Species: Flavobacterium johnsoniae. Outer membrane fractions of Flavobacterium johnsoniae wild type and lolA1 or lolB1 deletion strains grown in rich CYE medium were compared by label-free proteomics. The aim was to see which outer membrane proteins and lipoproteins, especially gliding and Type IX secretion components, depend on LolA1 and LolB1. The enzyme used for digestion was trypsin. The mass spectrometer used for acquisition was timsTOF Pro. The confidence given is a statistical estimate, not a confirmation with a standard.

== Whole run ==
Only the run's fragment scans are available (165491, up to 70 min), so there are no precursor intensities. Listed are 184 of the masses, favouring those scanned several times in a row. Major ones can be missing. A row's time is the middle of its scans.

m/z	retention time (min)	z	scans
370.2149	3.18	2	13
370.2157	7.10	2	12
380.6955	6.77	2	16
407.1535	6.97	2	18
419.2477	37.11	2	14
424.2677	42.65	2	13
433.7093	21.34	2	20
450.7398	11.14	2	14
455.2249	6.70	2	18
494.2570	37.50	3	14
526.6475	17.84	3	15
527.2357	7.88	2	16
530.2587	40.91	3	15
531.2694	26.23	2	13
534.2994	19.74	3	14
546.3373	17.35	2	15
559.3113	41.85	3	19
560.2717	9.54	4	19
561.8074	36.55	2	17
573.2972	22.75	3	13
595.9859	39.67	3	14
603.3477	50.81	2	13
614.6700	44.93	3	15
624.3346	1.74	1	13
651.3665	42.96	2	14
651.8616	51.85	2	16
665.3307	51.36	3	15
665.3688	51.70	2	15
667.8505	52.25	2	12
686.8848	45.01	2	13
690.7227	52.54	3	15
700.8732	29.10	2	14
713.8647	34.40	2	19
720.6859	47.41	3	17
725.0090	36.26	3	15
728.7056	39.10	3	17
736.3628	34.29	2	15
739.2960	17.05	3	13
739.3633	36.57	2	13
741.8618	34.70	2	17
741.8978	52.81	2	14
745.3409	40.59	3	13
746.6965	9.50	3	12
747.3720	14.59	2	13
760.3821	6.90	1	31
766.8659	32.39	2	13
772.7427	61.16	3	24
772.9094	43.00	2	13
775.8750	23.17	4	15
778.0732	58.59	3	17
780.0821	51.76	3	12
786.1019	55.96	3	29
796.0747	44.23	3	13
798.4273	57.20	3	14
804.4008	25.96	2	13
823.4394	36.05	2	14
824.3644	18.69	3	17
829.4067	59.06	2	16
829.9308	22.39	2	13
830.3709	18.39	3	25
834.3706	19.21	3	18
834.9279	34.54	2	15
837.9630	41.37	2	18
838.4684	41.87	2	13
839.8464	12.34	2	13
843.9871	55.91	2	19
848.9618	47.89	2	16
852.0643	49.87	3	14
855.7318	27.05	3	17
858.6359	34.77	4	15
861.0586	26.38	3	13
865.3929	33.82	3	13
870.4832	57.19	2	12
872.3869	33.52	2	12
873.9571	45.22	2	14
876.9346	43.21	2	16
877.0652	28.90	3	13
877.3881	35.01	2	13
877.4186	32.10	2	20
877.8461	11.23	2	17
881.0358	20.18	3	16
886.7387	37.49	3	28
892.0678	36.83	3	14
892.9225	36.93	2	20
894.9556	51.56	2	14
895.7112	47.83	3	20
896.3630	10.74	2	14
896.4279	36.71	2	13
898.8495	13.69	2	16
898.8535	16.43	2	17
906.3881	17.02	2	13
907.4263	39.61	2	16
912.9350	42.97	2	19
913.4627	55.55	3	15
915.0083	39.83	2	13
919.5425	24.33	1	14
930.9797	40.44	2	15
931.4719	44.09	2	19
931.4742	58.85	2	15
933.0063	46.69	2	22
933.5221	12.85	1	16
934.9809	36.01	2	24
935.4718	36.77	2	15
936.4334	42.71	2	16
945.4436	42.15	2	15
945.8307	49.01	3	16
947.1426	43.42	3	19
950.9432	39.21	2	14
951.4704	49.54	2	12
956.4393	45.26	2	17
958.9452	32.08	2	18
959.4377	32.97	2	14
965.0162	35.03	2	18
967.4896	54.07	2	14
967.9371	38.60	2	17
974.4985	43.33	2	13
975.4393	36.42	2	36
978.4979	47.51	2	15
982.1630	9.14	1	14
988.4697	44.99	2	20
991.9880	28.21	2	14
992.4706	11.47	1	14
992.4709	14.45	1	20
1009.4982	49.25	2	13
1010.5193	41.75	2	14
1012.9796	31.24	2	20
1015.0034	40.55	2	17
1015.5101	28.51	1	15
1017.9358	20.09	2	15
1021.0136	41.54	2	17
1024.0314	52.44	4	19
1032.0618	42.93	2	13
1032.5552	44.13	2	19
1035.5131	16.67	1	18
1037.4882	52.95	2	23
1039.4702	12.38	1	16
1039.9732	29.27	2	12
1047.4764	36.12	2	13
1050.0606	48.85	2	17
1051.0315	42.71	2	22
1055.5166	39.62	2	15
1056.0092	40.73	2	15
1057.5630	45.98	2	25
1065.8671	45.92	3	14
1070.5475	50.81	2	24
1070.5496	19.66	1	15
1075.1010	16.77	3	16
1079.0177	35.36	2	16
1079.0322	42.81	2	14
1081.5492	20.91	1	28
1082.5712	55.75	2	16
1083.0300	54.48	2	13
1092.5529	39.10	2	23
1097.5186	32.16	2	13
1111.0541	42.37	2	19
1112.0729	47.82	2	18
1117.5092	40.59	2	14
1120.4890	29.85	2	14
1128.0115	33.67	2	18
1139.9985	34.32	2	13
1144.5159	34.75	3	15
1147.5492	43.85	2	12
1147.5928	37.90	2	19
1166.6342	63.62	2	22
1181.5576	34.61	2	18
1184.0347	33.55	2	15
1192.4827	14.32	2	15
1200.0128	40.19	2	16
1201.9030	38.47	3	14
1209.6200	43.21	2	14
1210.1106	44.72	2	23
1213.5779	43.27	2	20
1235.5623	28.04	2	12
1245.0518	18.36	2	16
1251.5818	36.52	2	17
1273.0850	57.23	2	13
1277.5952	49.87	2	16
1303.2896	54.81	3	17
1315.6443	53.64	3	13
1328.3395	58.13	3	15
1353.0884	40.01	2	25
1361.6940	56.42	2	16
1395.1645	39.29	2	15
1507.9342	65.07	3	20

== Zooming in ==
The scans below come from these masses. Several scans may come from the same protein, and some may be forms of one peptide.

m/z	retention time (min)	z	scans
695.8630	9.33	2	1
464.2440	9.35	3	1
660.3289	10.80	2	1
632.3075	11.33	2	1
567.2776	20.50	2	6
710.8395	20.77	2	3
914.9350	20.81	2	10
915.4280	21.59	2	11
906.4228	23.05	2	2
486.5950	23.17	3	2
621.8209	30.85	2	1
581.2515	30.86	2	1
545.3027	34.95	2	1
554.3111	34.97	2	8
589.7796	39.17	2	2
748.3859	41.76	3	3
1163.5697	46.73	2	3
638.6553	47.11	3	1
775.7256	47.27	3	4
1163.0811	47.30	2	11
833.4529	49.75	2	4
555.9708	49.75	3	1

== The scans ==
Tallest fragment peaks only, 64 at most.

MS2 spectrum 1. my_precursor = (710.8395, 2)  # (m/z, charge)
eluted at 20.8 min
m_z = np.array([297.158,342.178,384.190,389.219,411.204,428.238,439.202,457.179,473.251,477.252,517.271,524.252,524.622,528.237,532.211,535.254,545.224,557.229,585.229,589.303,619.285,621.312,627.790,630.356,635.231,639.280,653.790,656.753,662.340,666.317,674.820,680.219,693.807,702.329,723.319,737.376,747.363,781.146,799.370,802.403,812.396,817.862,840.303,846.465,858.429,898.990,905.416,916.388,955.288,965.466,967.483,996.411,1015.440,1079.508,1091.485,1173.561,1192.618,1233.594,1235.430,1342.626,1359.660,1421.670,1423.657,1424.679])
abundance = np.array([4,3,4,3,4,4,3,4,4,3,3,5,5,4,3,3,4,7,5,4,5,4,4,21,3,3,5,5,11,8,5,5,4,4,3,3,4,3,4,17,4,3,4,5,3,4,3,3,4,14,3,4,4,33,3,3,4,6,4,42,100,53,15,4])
Identified fragments: {"y3 +NQK": 389.219, "y4 +Q": 517.271, "y5 +L": 630.356, "y7 +GD": 802.403, "y8 +Y": 965.466, "y9 +N": 1079.508, "b3 +NNI": 342.178, "b5 +NY": 619.285, "b9-NH3": 1015.440, "parent-NH3^2": 702.329}
Rank 1: NNINYGDLQNQK - 99%
From: Surface antigen (D15) (Fjoh_1690, A5FJ90)

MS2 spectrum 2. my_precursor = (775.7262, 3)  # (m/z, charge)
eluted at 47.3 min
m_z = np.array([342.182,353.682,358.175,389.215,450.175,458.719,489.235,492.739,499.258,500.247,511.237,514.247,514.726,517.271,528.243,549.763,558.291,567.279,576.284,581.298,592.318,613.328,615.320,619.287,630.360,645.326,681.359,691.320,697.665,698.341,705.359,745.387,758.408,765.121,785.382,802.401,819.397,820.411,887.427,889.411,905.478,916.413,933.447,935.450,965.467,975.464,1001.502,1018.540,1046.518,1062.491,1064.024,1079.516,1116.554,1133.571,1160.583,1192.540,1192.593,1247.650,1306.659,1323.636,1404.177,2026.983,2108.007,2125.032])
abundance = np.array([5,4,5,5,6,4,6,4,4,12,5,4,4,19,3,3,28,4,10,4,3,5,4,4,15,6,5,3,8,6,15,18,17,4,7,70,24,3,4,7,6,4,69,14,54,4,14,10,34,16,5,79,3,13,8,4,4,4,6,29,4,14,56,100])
Relative to scan 1, this peptide measures about 904.49 Da heavier. The peaks in common include that scan's y3, y4, y5, y7, y8 and y9.
Identified fragments: {"y3 +NQK": 389.215, "y4 +Q": 517.271, "y5 +L": 630.360, "y6 +D": 745.387, "y7 +G": 802.401, "y8 +Y": 965.467, "y9 +N": 1079.516, "y10 +I": 1192.593, "y11 +N": 1306.659, "y18": 2125.032, "b5": 558.291, "b6 +S": 645.326, "b7 +L": 758.408, "b8 +F": 905.478, "b10 +NN": 1133.571, "y4-NH3": 500.247, "y5-NH3": 613.328, "y7-NH3": 785.382, "y9-NH3": 1062.491, "y18-NH3": 2108.007, "b9-H2O": 1001.502, "b10-NH3": 1116.554, "int(PPY)": 358.175, "int(PPYSLF)": 705.359}
Rank 1: VTPPYSLFNNINYGDLQNQK - 99%
From: Surface antigen (D15) (Fjoh_1690, A5FJ90)

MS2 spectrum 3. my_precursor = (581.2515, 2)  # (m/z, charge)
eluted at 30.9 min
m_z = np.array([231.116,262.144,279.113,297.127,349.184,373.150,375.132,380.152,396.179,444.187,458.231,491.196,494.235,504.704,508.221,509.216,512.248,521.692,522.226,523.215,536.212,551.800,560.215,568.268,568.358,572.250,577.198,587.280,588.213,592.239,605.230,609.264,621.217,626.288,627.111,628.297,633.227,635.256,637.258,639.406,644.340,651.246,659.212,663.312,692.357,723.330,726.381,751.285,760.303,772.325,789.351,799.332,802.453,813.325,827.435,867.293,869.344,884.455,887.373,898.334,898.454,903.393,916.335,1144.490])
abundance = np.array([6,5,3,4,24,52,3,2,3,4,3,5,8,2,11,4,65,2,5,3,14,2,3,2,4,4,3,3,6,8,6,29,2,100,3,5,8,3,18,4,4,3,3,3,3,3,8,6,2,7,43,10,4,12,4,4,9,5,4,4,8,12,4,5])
Identified fragments: {"y3 +SSR": 349.184, "y4 +Y": 512.248, "y5 +N": 626.288, "y6 +Y": 789.351, "y7 +N": 903.393, "b3 +[Gln->pyro-Glu]-QFN": 373.150, "b4 +Y": 536.212, "b6 +NY": 813.325, "y4-H2O": 494.235, "y5-NH3": 609.264, "y6-NH3": 772.325, "b5-NH3": 633.227, "a4": 508.221, "parent-H2O^2": 572.250}
Rank 1: [Gln->pyro-Glu]-QFNYNYSSR - 99%
From: Surface antigen (D15) (Fjoh_1690, A5FJ90)

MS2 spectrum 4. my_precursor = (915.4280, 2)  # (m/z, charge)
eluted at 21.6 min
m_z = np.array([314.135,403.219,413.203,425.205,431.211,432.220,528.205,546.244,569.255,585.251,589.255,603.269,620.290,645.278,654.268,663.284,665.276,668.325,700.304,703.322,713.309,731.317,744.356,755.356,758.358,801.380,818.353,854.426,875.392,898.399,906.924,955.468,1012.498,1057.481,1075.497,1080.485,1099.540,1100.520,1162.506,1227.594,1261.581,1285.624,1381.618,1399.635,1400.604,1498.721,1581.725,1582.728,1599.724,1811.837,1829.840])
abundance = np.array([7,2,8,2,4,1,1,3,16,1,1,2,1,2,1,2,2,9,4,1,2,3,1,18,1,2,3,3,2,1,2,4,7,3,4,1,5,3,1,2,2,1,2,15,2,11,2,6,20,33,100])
Identified fragments: {"y3 +DYK": 425.205, "y5 +GS": 569.255, "y6 +V": 668.325, "y7 +S": 755.356, "y8 +V": 854.426, "y9 +T": 955.468, "y10 +G": 1012.498, "y11 +S": 1099.540, "y12 +Q": 1227.594, "y14 +N[Deamidated]G": 1399.635, "y15 +V": 1498.721, "y16 +T": 1599.724, "b4": 431.211, "b5 +N[Deamidated]": 546.244, "b6 +G": 603.269, "b7 +Q": 731.317, "b8 +S": 818.353, "b11 +GTV": 1075.497, "b12 +S": 1162.506, "b13 +V": 1261.581, "y14-H2O": 1381.618, "y16-H2O": 1581.725, "y16-NH3": 1582.728, "b3-H2O": 314.135, "b4-H2O": 413.203, "b6-H2O": 585.251, "b7-H2O": 713.309, "b11-H2O": 1057.481, "a4": 403.219, "a7": 703.322, "parent-NH3^2": 906.924, "parent": 1829.840}
Rank 1: TETVN[Deamidated]GQSGTVSVGSDYK - 99%
From: Surface antigen (D15) (Fjoh_1690, A5FJ90)

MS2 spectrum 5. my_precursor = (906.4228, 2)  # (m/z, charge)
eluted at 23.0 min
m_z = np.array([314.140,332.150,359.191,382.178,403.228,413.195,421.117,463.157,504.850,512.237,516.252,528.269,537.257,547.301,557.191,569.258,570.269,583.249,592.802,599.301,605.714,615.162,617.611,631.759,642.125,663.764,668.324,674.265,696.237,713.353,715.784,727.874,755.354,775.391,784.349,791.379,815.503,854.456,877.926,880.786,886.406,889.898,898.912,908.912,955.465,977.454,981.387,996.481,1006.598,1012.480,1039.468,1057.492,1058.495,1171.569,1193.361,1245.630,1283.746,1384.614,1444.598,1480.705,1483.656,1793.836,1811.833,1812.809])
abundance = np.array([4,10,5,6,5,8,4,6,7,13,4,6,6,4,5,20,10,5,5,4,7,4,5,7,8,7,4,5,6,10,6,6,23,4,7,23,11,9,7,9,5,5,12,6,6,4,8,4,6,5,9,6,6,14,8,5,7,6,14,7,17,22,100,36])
Identified fragments: {"y4": 512.237, "y5 +G": 569.258, "y6 +V": 668.324, "y7 +S": 755.354, "y9 +TV": 955.465, "y10 +G": 1012.480, "y15": 1480.705, "y16^2 +T": 791.379, "b3 +TET": 332.150, "b11": 1057.492, "b3-H2O": 314.140, "b4-H2O": 413.195, "b11-H2O": 1039.468, "parent": 1811.833, "b11 iso1": 1058.495}
Rank 1: TETVN[Ammonia-loss]GQSGTVSVGSDYK - 25%; else TETVNGQ[Ammonia-loss]SGTVSVGSDYK - 10%
From: Surface antigen (D15) (Fjoh_1690, A5FJ90), if the peptide is right

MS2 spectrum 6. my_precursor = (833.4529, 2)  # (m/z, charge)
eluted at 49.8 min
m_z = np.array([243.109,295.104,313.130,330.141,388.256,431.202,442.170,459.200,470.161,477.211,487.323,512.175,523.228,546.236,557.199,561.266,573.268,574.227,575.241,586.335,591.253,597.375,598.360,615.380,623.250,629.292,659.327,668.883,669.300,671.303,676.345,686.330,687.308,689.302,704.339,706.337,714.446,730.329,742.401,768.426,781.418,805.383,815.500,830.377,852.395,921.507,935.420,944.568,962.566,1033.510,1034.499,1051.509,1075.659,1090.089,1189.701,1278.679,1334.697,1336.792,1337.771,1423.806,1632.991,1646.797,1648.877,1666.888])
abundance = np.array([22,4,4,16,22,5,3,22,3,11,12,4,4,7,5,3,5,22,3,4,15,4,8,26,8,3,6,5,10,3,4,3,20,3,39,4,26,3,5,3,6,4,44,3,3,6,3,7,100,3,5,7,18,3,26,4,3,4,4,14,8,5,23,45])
Identified fragments: {"y4": 388.256, "y5 +V": 487.323, "y6 +Q": 615.380, "y7 +V": 714.446, "y8 +T": 815.500, "y9 +F": 962.566, "y10 +I": 1075.659, "y11 +N": 1189.701, "y12^2 +F": 668.883, "y13 +S": 1423.806, "b2 +NQ": 243.109, "b3 +S": 330.141, "b4 +F": 477.211, "b5 +N": 591.253, "b6 +I": 704.339, "b9 +FTV": 1051.509, "y6-NH3": 598.360, "y9-H2O": 944.568, "y11-H2O^2": 586.335, "b4-H2O": 459.200, "b5-NH3": 574.227, "b6-H2O": 686.330, "b6-NH3": 687.308, "b8-NH3": 935.420, "b9-H2O": 1033.510, "b9-NH3": 1034.499, "a6": 676.345}
Rank 1: NQSFNIFTVQVGLAK - 99%
From: Surface antigen (D15) (Fjoh_1690, A5FJ90)

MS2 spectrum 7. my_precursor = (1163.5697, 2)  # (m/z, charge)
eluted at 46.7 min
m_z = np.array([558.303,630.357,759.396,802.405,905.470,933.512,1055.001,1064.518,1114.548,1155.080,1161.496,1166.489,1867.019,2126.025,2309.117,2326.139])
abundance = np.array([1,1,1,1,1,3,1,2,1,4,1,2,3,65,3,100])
Identified fragments: {"y5": 630.357, "y7 +GD": 802.405, "y18": 2126.025, "b8": 905.470, "y18-NH3^2": 1055.001, "parent": 2326.139}
Rank 1: VTPPYSLFNN[Deamidated]INYGDLQNQK - 30%; else VTPPYSLFN[Deamidated]NINYGDLQNQK - 30%; else VTPPYSLFNNIN[Deamidated]YGDLQNQK - 20%
From: Surface antigen (D15) (Fjoh_1690, A5FJ90)

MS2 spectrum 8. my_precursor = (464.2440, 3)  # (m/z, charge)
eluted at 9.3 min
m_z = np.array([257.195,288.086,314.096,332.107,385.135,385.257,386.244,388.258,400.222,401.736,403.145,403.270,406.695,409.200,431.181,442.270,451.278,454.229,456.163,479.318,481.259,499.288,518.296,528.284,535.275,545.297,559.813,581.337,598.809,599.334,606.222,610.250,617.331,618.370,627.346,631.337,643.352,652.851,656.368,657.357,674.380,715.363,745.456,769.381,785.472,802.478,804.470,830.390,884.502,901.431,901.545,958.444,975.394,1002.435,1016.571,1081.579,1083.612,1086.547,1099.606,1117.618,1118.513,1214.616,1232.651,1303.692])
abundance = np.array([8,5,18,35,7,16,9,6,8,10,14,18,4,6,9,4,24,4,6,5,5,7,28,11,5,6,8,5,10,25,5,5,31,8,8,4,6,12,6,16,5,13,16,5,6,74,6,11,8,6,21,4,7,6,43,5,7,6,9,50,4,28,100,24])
Identified fragments: {"y3 +QKK": 403.270, "y4 +D": 518.296, "y6 +KV": 745.456, "y7 +G": 802.478, "y7^2": 401.736, "y8 +V": 901.545, "y8^2": 451.278, "y9 +D": 1016.571, "y10 +T": 1117.618, "y11 +D": 1232.651, "y12 +A": 1303.692, "y2-H2O": 257.195, "y3-H2O": 385.257, "y3-NH3": 386.244, "y8-H2O^2": 442.270, "y10-H2O": 1099.606, "y12-H2O^2": 643.352, "int(DTD-H2O)": 314.096, "int(DTD)": 332.107, "int(DVGK)": 400.222, "int(ADTD)": 403.145}
Rank 1: SADTDVGKVDQKK - 99%
From: Surface antigen (D15) (Fjoh_1690, A5FJ90)

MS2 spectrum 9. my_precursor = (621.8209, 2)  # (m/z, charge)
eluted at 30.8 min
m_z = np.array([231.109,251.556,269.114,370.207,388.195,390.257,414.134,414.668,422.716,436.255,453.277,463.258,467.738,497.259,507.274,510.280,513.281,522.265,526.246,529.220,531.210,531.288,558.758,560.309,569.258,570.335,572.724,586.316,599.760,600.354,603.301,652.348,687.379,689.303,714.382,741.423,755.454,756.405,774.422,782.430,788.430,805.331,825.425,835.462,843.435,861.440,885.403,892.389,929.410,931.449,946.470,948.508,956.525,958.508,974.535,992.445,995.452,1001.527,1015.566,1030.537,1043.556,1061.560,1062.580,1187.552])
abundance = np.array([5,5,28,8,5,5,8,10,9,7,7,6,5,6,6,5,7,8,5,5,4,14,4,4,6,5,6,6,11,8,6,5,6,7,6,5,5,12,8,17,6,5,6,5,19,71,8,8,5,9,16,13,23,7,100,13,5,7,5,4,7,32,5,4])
Identified fragments: {"y2 +SY": 269.114, "b4": 453.277, "b5 +F": 600.354, "b6 +S": 687.379, "b7 +S": 774.422, "b8 +S": 861.440, "b9 +I": 974.535, "b10 +S": 1061.560, "b10^2": 531.288, "b4-NH3": 436.255, "b7-H2O": 756.405, "b8-H2O": 843.435, "b8-NH3^2": 422.716, "b9-H2O": 956.525, "b10-H2O": 1043.556}
Rank 1: KPVQFSSSISY - 99%
From: Surface antigen (D15) (Fjoh_1690, A5FJ90)

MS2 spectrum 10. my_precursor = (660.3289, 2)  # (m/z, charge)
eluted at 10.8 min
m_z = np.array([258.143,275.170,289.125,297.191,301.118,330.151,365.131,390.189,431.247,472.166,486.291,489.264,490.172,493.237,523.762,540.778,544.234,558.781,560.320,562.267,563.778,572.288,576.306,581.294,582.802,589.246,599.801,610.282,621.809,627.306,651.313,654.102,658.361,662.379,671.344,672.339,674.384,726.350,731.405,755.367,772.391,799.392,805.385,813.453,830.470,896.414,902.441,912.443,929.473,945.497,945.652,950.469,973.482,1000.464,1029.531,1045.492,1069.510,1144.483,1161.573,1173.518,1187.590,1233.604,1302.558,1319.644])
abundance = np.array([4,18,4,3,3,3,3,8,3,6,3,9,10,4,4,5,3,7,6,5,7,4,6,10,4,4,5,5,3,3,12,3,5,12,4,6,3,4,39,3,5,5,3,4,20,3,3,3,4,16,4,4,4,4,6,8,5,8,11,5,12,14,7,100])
Against scan 8, the neutral mass is about 71.07 Da lighter. Moved by the same mass: that scan's y6 to 674.384 (y5 here), y7 to 731.405 (y6 here), y8 to 830.470 (y7 here), y9 to 945.497 (y8 here), y11 to 1161.573 (y10 here).
Identified fragments: {"y2 +QK": 275.170, "y4 +VD": 489.264, "y5 +K[Carbamidomethyl]": 674.384, "y6 +G": 731.405, "y7 +V": 830.470, "y8 +D": 945.497, "y10 +DT": 1161.573, "y10^2": 581.294, "b5": 490.172, "b6 +V": 589.246, "b10": 1045.492, "b11 +Q": 1173.518, "y2-NH3": 258.143, "y7-NH3": 813.453, "y9-NH3": 1029.531, "y10-H2O^2": 572.288, "b5-H2O": 472.166, "b9-H2O": 912.443, "parent-H2O^2": 651.313, "parent": 1319.644}
Rank 1: SADTDVGK[Carbamidomethyl]VDQK - 75%
From: Surface antigen (D15) (Fjoh_1690, A5FJ90), if the peptide is right

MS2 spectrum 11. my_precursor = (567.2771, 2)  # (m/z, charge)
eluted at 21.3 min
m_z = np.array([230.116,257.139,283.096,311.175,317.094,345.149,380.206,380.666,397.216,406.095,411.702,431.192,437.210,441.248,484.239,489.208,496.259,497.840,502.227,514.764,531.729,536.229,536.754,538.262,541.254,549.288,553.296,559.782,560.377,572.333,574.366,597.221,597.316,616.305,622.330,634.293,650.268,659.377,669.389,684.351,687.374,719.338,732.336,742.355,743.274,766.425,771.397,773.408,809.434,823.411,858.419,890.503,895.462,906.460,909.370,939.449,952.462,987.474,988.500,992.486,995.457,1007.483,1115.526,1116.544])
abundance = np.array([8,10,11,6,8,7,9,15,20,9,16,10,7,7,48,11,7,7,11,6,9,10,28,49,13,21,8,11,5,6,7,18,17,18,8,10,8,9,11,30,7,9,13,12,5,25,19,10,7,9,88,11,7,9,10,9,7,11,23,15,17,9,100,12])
Identified fragments: {"y3 +YSK": 397.216, "y4 +S": 484.239, "y5 +I": 597.316, "y6 +S": 684.351, "y7 +S": 771.397, "y8 +S": 858.419, "y9-H2O": 987.474, "b3-H2O": 345.149, "b7-H2O": 719.338}
Rank 1: QFSSSISYSK - 99%
From: Surface antigen (D15) (Fjoh_1690, A5FJ90)

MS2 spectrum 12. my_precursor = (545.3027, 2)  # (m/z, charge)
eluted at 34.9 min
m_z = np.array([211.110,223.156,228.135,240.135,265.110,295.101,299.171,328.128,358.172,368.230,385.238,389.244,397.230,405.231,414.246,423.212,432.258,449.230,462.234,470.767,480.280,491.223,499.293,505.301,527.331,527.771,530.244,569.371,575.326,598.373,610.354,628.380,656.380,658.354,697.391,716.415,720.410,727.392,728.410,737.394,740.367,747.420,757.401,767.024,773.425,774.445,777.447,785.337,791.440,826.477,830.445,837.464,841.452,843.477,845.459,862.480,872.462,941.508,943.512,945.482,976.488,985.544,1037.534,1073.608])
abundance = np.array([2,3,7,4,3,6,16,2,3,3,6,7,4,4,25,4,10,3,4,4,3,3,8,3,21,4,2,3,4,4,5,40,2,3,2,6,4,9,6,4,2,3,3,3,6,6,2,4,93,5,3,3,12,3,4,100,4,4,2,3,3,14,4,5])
Identified fragments: {"y4": 414.246, "y5 +I": 527.331, "y6 +T": 628.380, "y7 +Y": 791.440, "y8 +A": 862.480, "b2 +NL": 228.135, "b3 +A": 299.171, "b4 +Y": 462.234, "y7-H2O": 773.425, "y8-NH3": 845.459, "b2-NH3": 211.110, "b6-H2O": 658.354, "int(GLS[Dehydrated])": 240.135}
Rank 1: NLAYTIGLS[Dehydrated]R - 85%
From: Surface antigen (D15) (Fjoh_1690, A5FJ90)

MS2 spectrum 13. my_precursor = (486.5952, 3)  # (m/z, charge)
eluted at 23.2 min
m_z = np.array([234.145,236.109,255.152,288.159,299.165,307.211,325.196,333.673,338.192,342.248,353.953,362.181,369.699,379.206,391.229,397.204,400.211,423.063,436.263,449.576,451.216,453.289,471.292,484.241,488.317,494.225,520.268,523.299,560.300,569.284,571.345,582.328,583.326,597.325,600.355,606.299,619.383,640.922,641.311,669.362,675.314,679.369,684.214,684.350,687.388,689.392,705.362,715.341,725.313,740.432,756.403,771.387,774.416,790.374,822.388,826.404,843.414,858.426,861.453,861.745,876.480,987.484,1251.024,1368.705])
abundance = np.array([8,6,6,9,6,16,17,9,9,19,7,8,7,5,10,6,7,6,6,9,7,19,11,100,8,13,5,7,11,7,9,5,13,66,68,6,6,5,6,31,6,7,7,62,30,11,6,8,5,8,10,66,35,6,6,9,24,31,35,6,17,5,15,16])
Against scan 9, this peptide measures about 215.14 Da heavier. Shared peaks include scan 9's b4, b5, b6, b7 and b8. Moved by the same mass: scan 9's y2 to 484.241 (y4 here).
Identified fragments: {"y2 +SK": 234.145, "y3 +Y": 397.204, "y4 +S": 484.241, "y5 +I": 597.325, "y5^2": 299.165, "y6 +S": 684.350, "y7 +S": 771.387, "y8 +S": 858.426, "b4": 453.289, "b5 +F": 600.355, "b6 +S": 687.388, "b7 +S": 774.416, "b8 +S": 861.453, "y6-H2O^2": 333.673, "y9-H2O": 987.484, "b3-H2O": 307.211, "b4-NH3": 436.263, "b5-NH3": 583.326, "b6-H2O": 669.362, "b7-H2O": 756.403, "int(SISY)": 451.216}
Rank 1: KPVQFSSSISYSK - 99%
From: Surface antigen (D15) (Fjoh_1690, A5FJ90)

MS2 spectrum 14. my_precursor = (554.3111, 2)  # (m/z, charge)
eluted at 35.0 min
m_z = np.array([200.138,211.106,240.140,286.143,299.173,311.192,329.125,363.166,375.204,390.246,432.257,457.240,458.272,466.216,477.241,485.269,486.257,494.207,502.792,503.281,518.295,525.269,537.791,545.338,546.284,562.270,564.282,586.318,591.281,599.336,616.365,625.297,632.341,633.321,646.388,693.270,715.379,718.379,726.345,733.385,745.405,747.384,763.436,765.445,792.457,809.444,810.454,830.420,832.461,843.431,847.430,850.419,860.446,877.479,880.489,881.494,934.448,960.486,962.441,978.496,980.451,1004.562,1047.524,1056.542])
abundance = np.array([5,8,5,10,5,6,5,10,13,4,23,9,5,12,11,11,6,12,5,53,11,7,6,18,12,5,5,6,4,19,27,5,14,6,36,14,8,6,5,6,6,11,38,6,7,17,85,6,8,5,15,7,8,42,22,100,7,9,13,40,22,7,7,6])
Compared with scan 12, this peptide measures about 18.02 Da heavier. Shared peaks include scan 12's b3. Shifted by that mass: scan 12's y4 to 432.257, y5 to 545.338, y6 to 646.388, y7 to 809.444, y8 to 880.489.
Identified fragments: {"y4": 432.257, "y5 +I": 545.338, "y6 +T": 646.388, "y7 +Y": 809.444, "y8 +A": 880.489, "b3 +NLA": 299.173, "b7": 733.385, "b2-NH3": 211.106, "b7-H2O": 715.379, "a2": 200.138}
Rank 1: NLAYTIGLSR - 99%
From: Surface antigen (D15) (Fjoh_1690, A5FJ90)
Probably co-isolated: MTNFIKENL, 2+, precursor 555.29. Ions: b4 494.207, y4 503.281, y5 616.365, y6 763.436, y7 877.479

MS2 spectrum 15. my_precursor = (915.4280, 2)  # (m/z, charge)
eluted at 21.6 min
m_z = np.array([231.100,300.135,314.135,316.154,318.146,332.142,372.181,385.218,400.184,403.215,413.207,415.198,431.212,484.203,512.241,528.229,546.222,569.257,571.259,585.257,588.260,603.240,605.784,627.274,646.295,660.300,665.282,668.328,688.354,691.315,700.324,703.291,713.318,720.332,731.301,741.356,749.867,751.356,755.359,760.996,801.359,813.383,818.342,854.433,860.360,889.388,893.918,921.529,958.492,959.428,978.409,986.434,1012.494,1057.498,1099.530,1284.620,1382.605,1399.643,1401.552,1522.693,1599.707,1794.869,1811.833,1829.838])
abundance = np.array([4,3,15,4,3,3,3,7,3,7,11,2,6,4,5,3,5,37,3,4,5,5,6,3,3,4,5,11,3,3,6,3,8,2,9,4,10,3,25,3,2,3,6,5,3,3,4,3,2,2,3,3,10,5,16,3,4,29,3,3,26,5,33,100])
Same precursor as scan 4 and at about the same time. Recurring here: that scan's b8, y5, y6, y7, y8, y10, y11 and y14.
Identified fragments: {"y4": 512.241, "y5 +G": 569.257, "y6 +V": 668.328, "y7 +S": 755.359, "y8 +V": 854.433, "y10 +GT": 1012.494, "y11 +S": 1099.530, "y13 +GQ": 1284.620, "y14 +N[Deamidated]": 1399.643, "y14^2": 700.324, "y15^2 +V": 749.867, "b2 +TE": 231.100, "b3 +T": 332.142, "b4 +V": 431.212, "b8": 818.342, "y12-NH3^2": 605.784, "y14-NH3": 1382.605, "y14-H2O^2": 691.315, "y15-NH3^2": 741.356, "b3-H2O": 314.135, "b4-H2O": 413.207, "b5-H2O": 528.229, "b6-H2O": 585.257, "b7-H2O": 713.318, "b11-H2O": 1057.498, "parent": 1829.838, "int(TVN[Deamidated])": 316.154, "int(VN[Deamidated]GQ)": 400.184}
Rank 1: TETVN[Deamidated]GQSGTVSVGSDYK - 98%
From: Surface antigen (D15) (Fjoh_1690, A5FJ90)

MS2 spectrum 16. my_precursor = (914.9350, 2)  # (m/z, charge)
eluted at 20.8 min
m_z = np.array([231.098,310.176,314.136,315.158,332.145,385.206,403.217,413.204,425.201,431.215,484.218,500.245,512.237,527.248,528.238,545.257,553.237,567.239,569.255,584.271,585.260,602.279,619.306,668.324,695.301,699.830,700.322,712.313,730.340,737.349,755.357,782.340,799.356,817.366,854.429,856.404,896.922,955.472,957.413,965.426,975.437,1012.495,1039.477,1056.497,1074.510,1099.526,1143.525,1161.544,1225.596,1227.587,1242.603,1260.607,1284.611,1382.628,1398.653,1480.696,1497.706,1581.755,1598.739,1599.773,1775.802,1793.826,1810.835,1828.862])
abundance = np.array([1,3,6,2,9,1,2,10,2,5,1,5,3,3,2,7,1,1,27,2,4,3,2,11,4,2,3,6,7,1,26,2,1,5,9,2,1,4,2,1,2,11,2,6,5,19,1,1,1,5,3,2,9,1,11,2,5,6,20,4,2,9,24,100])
Against scan 4, this peptide measures about 0.99 Da lighter. Shared peaks include scan 4's y5, y6, y7, y8, y9, y10, y11 and y12. Moved by the same mass: that scan's b5 to 545.257, b6 to 602.279, b7 to 730.340, b8 to 817.366, b11 to 1074.510.
Identified fragments: {"y2 +YK": 310.176, "y3 +D": 425.201, "y4 +S": 512.237, "y5 +G": 569.255, "y6 +V": 668.324, "y7 +S": 755.357, "y8 +V": 854.429, "y9 +T": 955.472, "y10 +G": 1012.495, "y11 +S": 1099.526, "y12 +Q": 1227.587, "y13 +G": 1284.611, "y14 +N": 1398.653, "y14^2": 699.830, "y15 +V": 1497.706, "b2 +TE": 231.098, "b3 +T": 332.145, "b4 +V": 431.215, "b5 +N": 545.257, "b6 +G": 602.279, "b7 +Q": 730.340, "b8 +S": 817.366, "b10 +GT": 975.437, "b11 +V": 1074.510, "b12 +S": 1161.544, "b13 +V": 1260.607, "y7-H2O": 737.349, "y15-NH3": 1480.696, "y16-NH3": 1581.755, "b3-H2O": 314.136, "b4-H2O": 413.204, "b5-H2O": 527.248, "b6-H2O": 584.271, "b8-H2O": 799.356, "b11-H2O": 1056.497, "b12-H2O": 1143.525, "b13-H2O": 1242.603, "a4": 403.217, "parent": 1828.862}
Rank 1: TETVNGQSGTVSVGSDYK - 99%
From: Surface antigen (D15) (Fjoh_1690, A5FJ90)

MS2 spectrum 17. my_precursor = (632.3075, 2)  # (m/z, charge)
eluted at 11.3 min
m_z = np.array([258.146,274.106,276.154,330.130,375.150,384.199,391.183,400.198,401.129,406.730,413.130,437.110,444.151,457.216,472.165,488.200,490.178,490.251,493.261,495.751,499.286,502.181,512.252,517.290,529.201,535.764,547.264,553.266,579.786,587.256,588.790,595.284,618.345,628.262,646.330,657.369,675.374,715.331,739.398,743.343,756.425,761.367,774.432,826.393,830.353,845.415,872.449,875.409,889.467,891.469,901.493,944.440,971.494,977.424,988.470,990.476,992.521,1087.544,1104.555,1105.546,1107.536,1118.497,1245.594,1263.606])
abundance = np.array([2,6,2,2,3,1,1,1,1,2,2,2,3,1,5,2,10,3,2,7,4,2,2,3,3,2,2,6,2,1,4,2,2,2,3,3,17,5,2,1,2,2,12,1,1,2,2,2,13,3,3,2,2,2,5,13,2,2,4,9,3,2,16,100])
Relative to scan 8, the neutral mass is about 127.11 Da lighter. Moved by the same mass: that scan's y3 to 276.154 (y2 here), y4 to 391.183 (y3 here), y6 to 618.345 (y5 here), y7 to 675.374 (y6 here), y8 to 774.432 (y7 here).
Identified fragments: {"y2 +Q[Deamidated]K": 276.154, "y3 +D": 391.183, "y4 +V": 490.251, "y5 +K": 618.345, "y6 +G": 675.374, "y7 +V": 774.432, "y8 +D": 889.467, "y9^2 +T": 495.751, "y10 +D": 1105.546, "y10^2": 553.266, "y11^2 +A": 588.790, "b3 +SAD": 274.106, "b4 +T": 375.150, "b5 +D": 490.178, "b10": 988.470, "y2-H2O": 258.146, "y6-H2O": 657.369, "y7-H2O": 756.425, "y8-NH3": 872.449, "y10-H2O": 1087.544, "y11-H2O^2": 579.786, "b5-H2O": 472.165, "b7-H2O": 628.262, "parent": 1263.606}
Rank 1: SADTDVGKVDQ[Deamidated]K - 99%
From: Surface antigen (D15) (Fjoh_1690, A5FJ90)

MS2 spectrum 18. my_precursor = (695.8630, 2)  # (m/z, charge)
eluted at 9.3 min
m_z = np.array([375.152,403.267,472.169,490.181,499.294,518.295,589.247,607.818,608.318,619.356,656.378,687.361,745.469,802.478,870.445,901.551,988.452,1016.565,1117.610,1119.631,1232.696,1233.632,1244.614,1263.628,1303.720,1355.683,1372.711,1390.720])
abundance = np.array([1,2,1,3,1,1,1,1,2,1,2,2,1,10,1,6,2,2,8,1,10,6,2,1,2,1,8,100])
The same neutral mass as scan 8, at another charge and at about the same time. The peaks in common include that scan's y3, y4, y6, y7, y8, y9 and y10.
Identified fragments: {"y3 +QKK": 403.267, "y4 +D": 518.295, "y6 +KV": 745.469, "y7 +G": 802.478, "y8 +V": 901.551, "y9 +D": 1016.565, "y10 +T": 1117.610, "b4": 375.152, "b5 +D": 490.181, "b6 +V": 589.247, "b10": 988.452, "b12 +QK": 1244.614, "y11-H2O^2": 607.818, "y11-NH3^2": 608.318, "b5-H2O": 472.169, "parent-NH3^2": 687.361, "parent": 1390.720}
Rank 1: SADTDVGKVDQKK - 99%
From: Surface antigen (D15) (Fjoh_1690, A5FJ90)

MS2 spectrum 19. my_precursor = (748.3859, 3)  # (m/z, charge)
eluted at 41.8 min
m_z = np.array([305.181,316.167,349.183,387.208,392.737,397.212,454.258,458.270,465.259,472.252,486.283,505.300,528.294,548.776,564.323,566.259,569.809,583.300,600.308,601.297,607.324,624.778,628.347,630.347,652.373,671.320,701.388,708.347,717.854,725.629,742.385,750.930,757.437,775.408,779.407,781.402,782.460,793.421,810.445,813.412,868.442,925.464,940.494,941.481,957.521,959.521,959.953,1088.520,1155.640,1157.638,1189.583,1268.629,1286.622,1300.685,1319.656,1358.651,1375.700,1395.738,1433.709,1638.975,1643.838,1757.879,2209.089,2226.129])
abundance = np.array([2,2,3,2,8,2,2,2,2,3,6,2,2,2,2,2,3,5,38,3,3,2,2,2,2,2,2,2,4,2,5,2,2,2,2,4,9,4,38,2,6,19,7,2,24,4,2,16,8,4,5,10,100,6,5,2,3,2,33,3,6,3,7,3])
Identified fragments: {"y3 +SAK": 305.181, "y5 +SI": 505.300, "y6 +F": 652.373, "y7 +E": 781.402, "y8 +S": 868.442, "y9 +G": 925.464, "y10 +Y": 1088.520, "y11 +T": 1189.583, "y12 +P": 1286.622, "y13 +F": 1433.709, "y15 +PI": 1643.838, "y16 +N": 1757.879, "b6": 600.308, "b7^2 +P": 349.183, "b8 +I": 810.445, "b9 +F": 957.521, "b13": 1375.700, "y12-H2O": 1268.629, "y13-H2O^2": 708.347, "y15-H2O^2": 813.412, "b8-NH3": 793.421, "b8-NH3^2": 397.212, "b9-NH3": 940.494, "b11-NH3^2": 569.809, "b12-H2O": 1300.685, "b13-NH3": 1358.651, "parent-H2O^3": 742.385}
Rank 1: SNKGVNPIFPTYGSEFSISAK - 99%
From: Surface antigen (D15) (Fjoh_1690, A5FJ90)

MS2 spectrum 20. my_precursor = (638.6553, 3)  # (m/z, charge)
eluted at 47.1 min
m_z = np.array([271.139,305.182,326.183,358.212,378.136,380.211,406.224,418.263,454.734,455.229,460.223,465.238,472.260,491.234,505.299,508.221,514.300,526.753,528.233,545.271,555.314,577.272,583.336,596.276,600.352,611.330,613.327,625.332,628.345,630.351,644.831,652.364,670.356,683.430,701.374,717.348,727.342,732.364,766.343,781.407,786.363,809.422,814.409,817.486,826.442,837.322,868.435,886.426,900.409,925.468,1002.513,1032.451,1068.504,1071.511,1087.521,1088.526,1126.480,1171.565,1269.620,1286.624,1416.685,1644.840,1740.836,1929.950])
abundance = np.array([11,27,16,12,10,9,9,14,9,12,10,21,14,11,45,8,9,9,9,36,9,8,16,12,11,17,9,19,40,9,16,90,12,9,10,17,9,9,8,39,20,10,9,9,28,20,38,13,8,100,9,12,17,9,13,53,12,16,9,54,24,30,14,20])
Against scan 19, the neutral mass is about 329.19 Da lighter. Recurring here: scan 19's y3, y5, y6, y7, y8, y9, y10 and y12.
Identified fragments: {"y3 +SAK": 305.182, "y4 +I": 418.263, "y5 +S": 505.299, "y6 +F": 652.364, "y7 +E": 781.407, "y8 +S": 868.435, "y9 +G": 925.468, "y10 +Y": 1088.526, "y12 +PT": 1286.624, "y13^2 +F": 717.348, "b3 +GVN": 271.139, "b6 +PIF": 628.345, "b8 +PT": 826.442, "y10-NH3": 1071.511, "y11-H2O": 1171.565, "y16-NH3": 1740.836, "b8-NH3": 809.422, "a6": 600.352, "int(PIF)": 358.212}
Rank 1: GVNPIFPTYGSEFSISAK - 99%
From: Surface antigen (D15) (Fjoh_1690, A5FJ90)

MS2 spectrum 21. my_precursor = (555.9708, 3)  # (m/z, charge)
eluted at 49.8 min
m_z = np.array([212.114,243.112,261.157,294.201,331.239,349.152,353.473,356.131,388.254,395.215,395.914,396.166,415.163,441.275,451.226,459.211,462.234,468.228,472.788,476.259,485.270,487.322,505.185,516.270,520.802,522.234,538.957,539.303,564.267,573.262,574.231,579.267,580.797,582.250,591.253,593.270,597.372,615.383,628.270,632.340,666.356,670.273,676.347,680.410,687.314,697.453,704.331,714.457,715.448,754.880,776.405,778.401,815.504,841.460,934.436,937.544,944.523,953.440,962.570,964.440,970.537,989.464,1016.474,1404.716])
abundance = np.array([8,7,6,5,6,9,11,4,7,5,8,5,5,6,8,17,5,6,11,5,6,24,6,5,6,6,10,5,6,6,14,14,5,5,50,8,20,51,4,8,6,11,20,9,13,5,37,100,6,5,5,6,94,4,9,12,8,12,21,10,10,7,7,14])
Same neutral mass as scan 6, in a different charge state and at about the same time. Shared peaks include scan 6's b5, b6, y4, y5, y6, y7, y8 and y9.
Identified fragments: {"y3 +LAK": 331.239, "y4 +G": 388.254, "y5 +V": 487.322, "y6 +Q": 615.383, "y7 +V": 714.457, "y8 +T": 815.504, "y9 +F": 962.570, "b2 +NQ": 243.112, "b5 +SFN": 591.253, "b6 +I": 704.331, "y9-H2O^2": 472.788, "b5-NH3": 574.231, "b6-NH3": 687.314, "b8-H2O": 934.436, "a6": 676.347, "int(SFN)": 349.152, "int(SFNI)": 462.234}
Rank 1: NQSFNIFTVQVGLAK - 99%
From: Surface antigen (D15) (Fjoh_1690, A5FJ90)

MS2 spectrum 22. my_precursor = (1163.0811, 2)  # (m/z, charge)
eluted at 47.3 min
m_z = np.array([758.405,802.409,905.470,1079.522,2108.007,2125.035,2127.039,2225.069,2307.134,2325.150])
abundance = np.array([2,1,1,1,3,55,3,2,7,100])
The same neutral mass as scan 2, at another charge and at about the same time. The peaks in common include scan 2's b7, b8, y7, y9 and y18.
Identified fragments: {"y7": 802.409, "y9 +NY": 1079.522, "y18": 2125.035, "b7": 758.405, "b8 +F": 905.470, "y18-NH3": 2108.007, "parent": 2325.150}
Rank 1: VTPPYSLFNNINYGDLQNQK - 90%
From: Surface antigen (D15) (Fjoh_1690, A5FJ90)

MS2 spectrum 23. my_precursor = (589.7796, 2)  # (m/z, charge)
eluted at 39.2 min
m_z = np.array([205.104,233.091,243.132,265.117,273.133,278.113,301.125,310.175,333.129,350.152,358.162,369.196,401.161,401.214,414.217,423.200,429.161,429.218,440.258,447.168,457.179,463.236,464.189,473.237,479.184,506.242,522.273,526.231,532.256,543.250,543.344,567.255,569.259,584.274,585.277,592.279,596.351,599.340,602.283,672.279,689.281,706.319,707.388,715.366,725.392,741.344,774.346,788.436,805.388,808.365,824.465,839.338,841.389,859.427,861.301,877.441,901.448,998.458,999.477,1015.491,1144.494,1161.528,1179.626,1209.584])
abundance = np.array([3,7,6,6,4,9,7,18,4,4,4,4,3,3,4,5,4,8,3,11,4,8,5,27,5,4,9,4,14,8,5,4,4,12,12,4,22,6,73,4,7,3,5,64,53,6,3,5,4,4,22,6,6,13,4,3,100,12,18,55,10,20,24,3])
Identified fragments: {"y2 +YK": 310.175, "y3 +Y": 473.237, "y4 +E": 602.283, "y5 +L": 715.366, "y6 +W": 901.448, "y7 +N": 1015.491, "b2 +YN": 278.113, "b3 +W": 464.189, "b5 +LE": 706.319, "y4-H2O": 584.274, "y7-NH3": 998.458, "b3-NH3": 447.168, "b5-NH3": 689.281, "int(LE)": 243.132, "int(LEYY)": 569.259, "int(WLEY)": 592.279}
Rank 1: YNWLEYYK - 99%
From: Surface antigen (D15) (Fjoh_1690, A5FJ90)

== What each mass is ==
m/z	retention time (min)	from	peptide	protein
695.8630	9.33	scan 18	SADTDVGKVDQKK	Surface antigen (D15) (A5FJ90)
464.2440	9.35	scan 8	SADTDVGKVDQKK	Surface antigen (D15) (A5FJ90)
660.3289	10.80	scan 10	SADTDVGK[Carbamidomethyl]VDQK (uncertain)	Surface antigen (D15) (A5FJ90), if the peptide is right
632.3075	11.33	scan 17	SADTDVGKVDQ[Deamidated]K	Surface antigen (D15) (A5FJ90)
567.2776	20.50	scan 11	QFSSSISYSK	Surface antigen (D15) (A5FJ90)
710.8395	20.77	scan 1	NNINYGDLQNQK	Surface antigen (D15) (A5FJ90)
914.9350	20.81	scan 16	TETVNGQSGTVSVGSDYK	Surface antigen (D15) (A5FJ90)
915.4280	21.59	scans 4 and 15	TETVN[Deamidated]GQSGTVSVGSDYK	Surface antigen (D15) (A5FJ90)
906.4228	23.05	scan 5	TETVN[Ammonia-loss]GQSGTVSVGSDYK (only a guess)	Surface antigen (D15) (A5FJ90), if the peptide is right
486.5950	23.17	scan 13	KPVQFSSSISYSK	Surface antigen (D15) (A5FJ90)
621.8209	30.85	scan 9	KPVQFSSSISY	Surface antigen (D15) (A5FJ90)
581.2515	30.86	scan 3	[Gln->pyro-Glu]-QFNYNYSSR	Surface antigen (D15) (A5FJ90)
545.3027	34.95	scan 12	NLAYTIGLS[Dehydrated]R	Surface antigen (D15) (A5FJ90)
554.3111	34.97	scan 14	NLAYTIGLSR	Surface antigen (D15) (A5FJ90)
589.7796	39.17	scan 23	YNWLEYYK	Surface antigen (D15) (A5FJ90)
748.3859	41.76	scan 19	SNKGVNPIFPTYGSEFSISAK	Surface antigen (D15) (A5FJ90)
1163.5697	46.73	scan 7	VTPPYSLFNN[Deamidated]INYGDLQNQK (site uncertain)	Surface antigen (D15) (A5FJ90)
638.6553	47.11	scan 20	GVNPIFPTYGSEFSISAK	Surface antigen (D15) (A5FJ90)
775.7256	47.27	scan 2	VTPPYSLFNNINYGDLQNQK	Surface antigen (D15) (A5FJ90)
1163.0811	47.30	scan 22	VTPPYSLFNNINYGDLQNQK	Surface antigen (D15) (A5FJ90)
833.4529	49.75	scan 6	NQSFNIFTVQVGLAK	Surface antigen (D15) (A5FJ90)
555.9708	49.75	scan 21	NQSFNIFTVQVGLAK	Surface antigen (D15) (A5FJ90)

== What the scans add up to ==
- Scans 1, 2, 3, 4, 6, 7, 8, 9, 11, 12, 13, 14, 15, 16, 17, 18, 19, 20, 21, 22 and 23: 14 peptides of Surface antigen (D15) (Fjoh_1690, A5FJ90). These scans cover residues 523-544, 549-563, 602-652 and 680-718 of its 900 residues. Scans 5 and 10 may belong here too.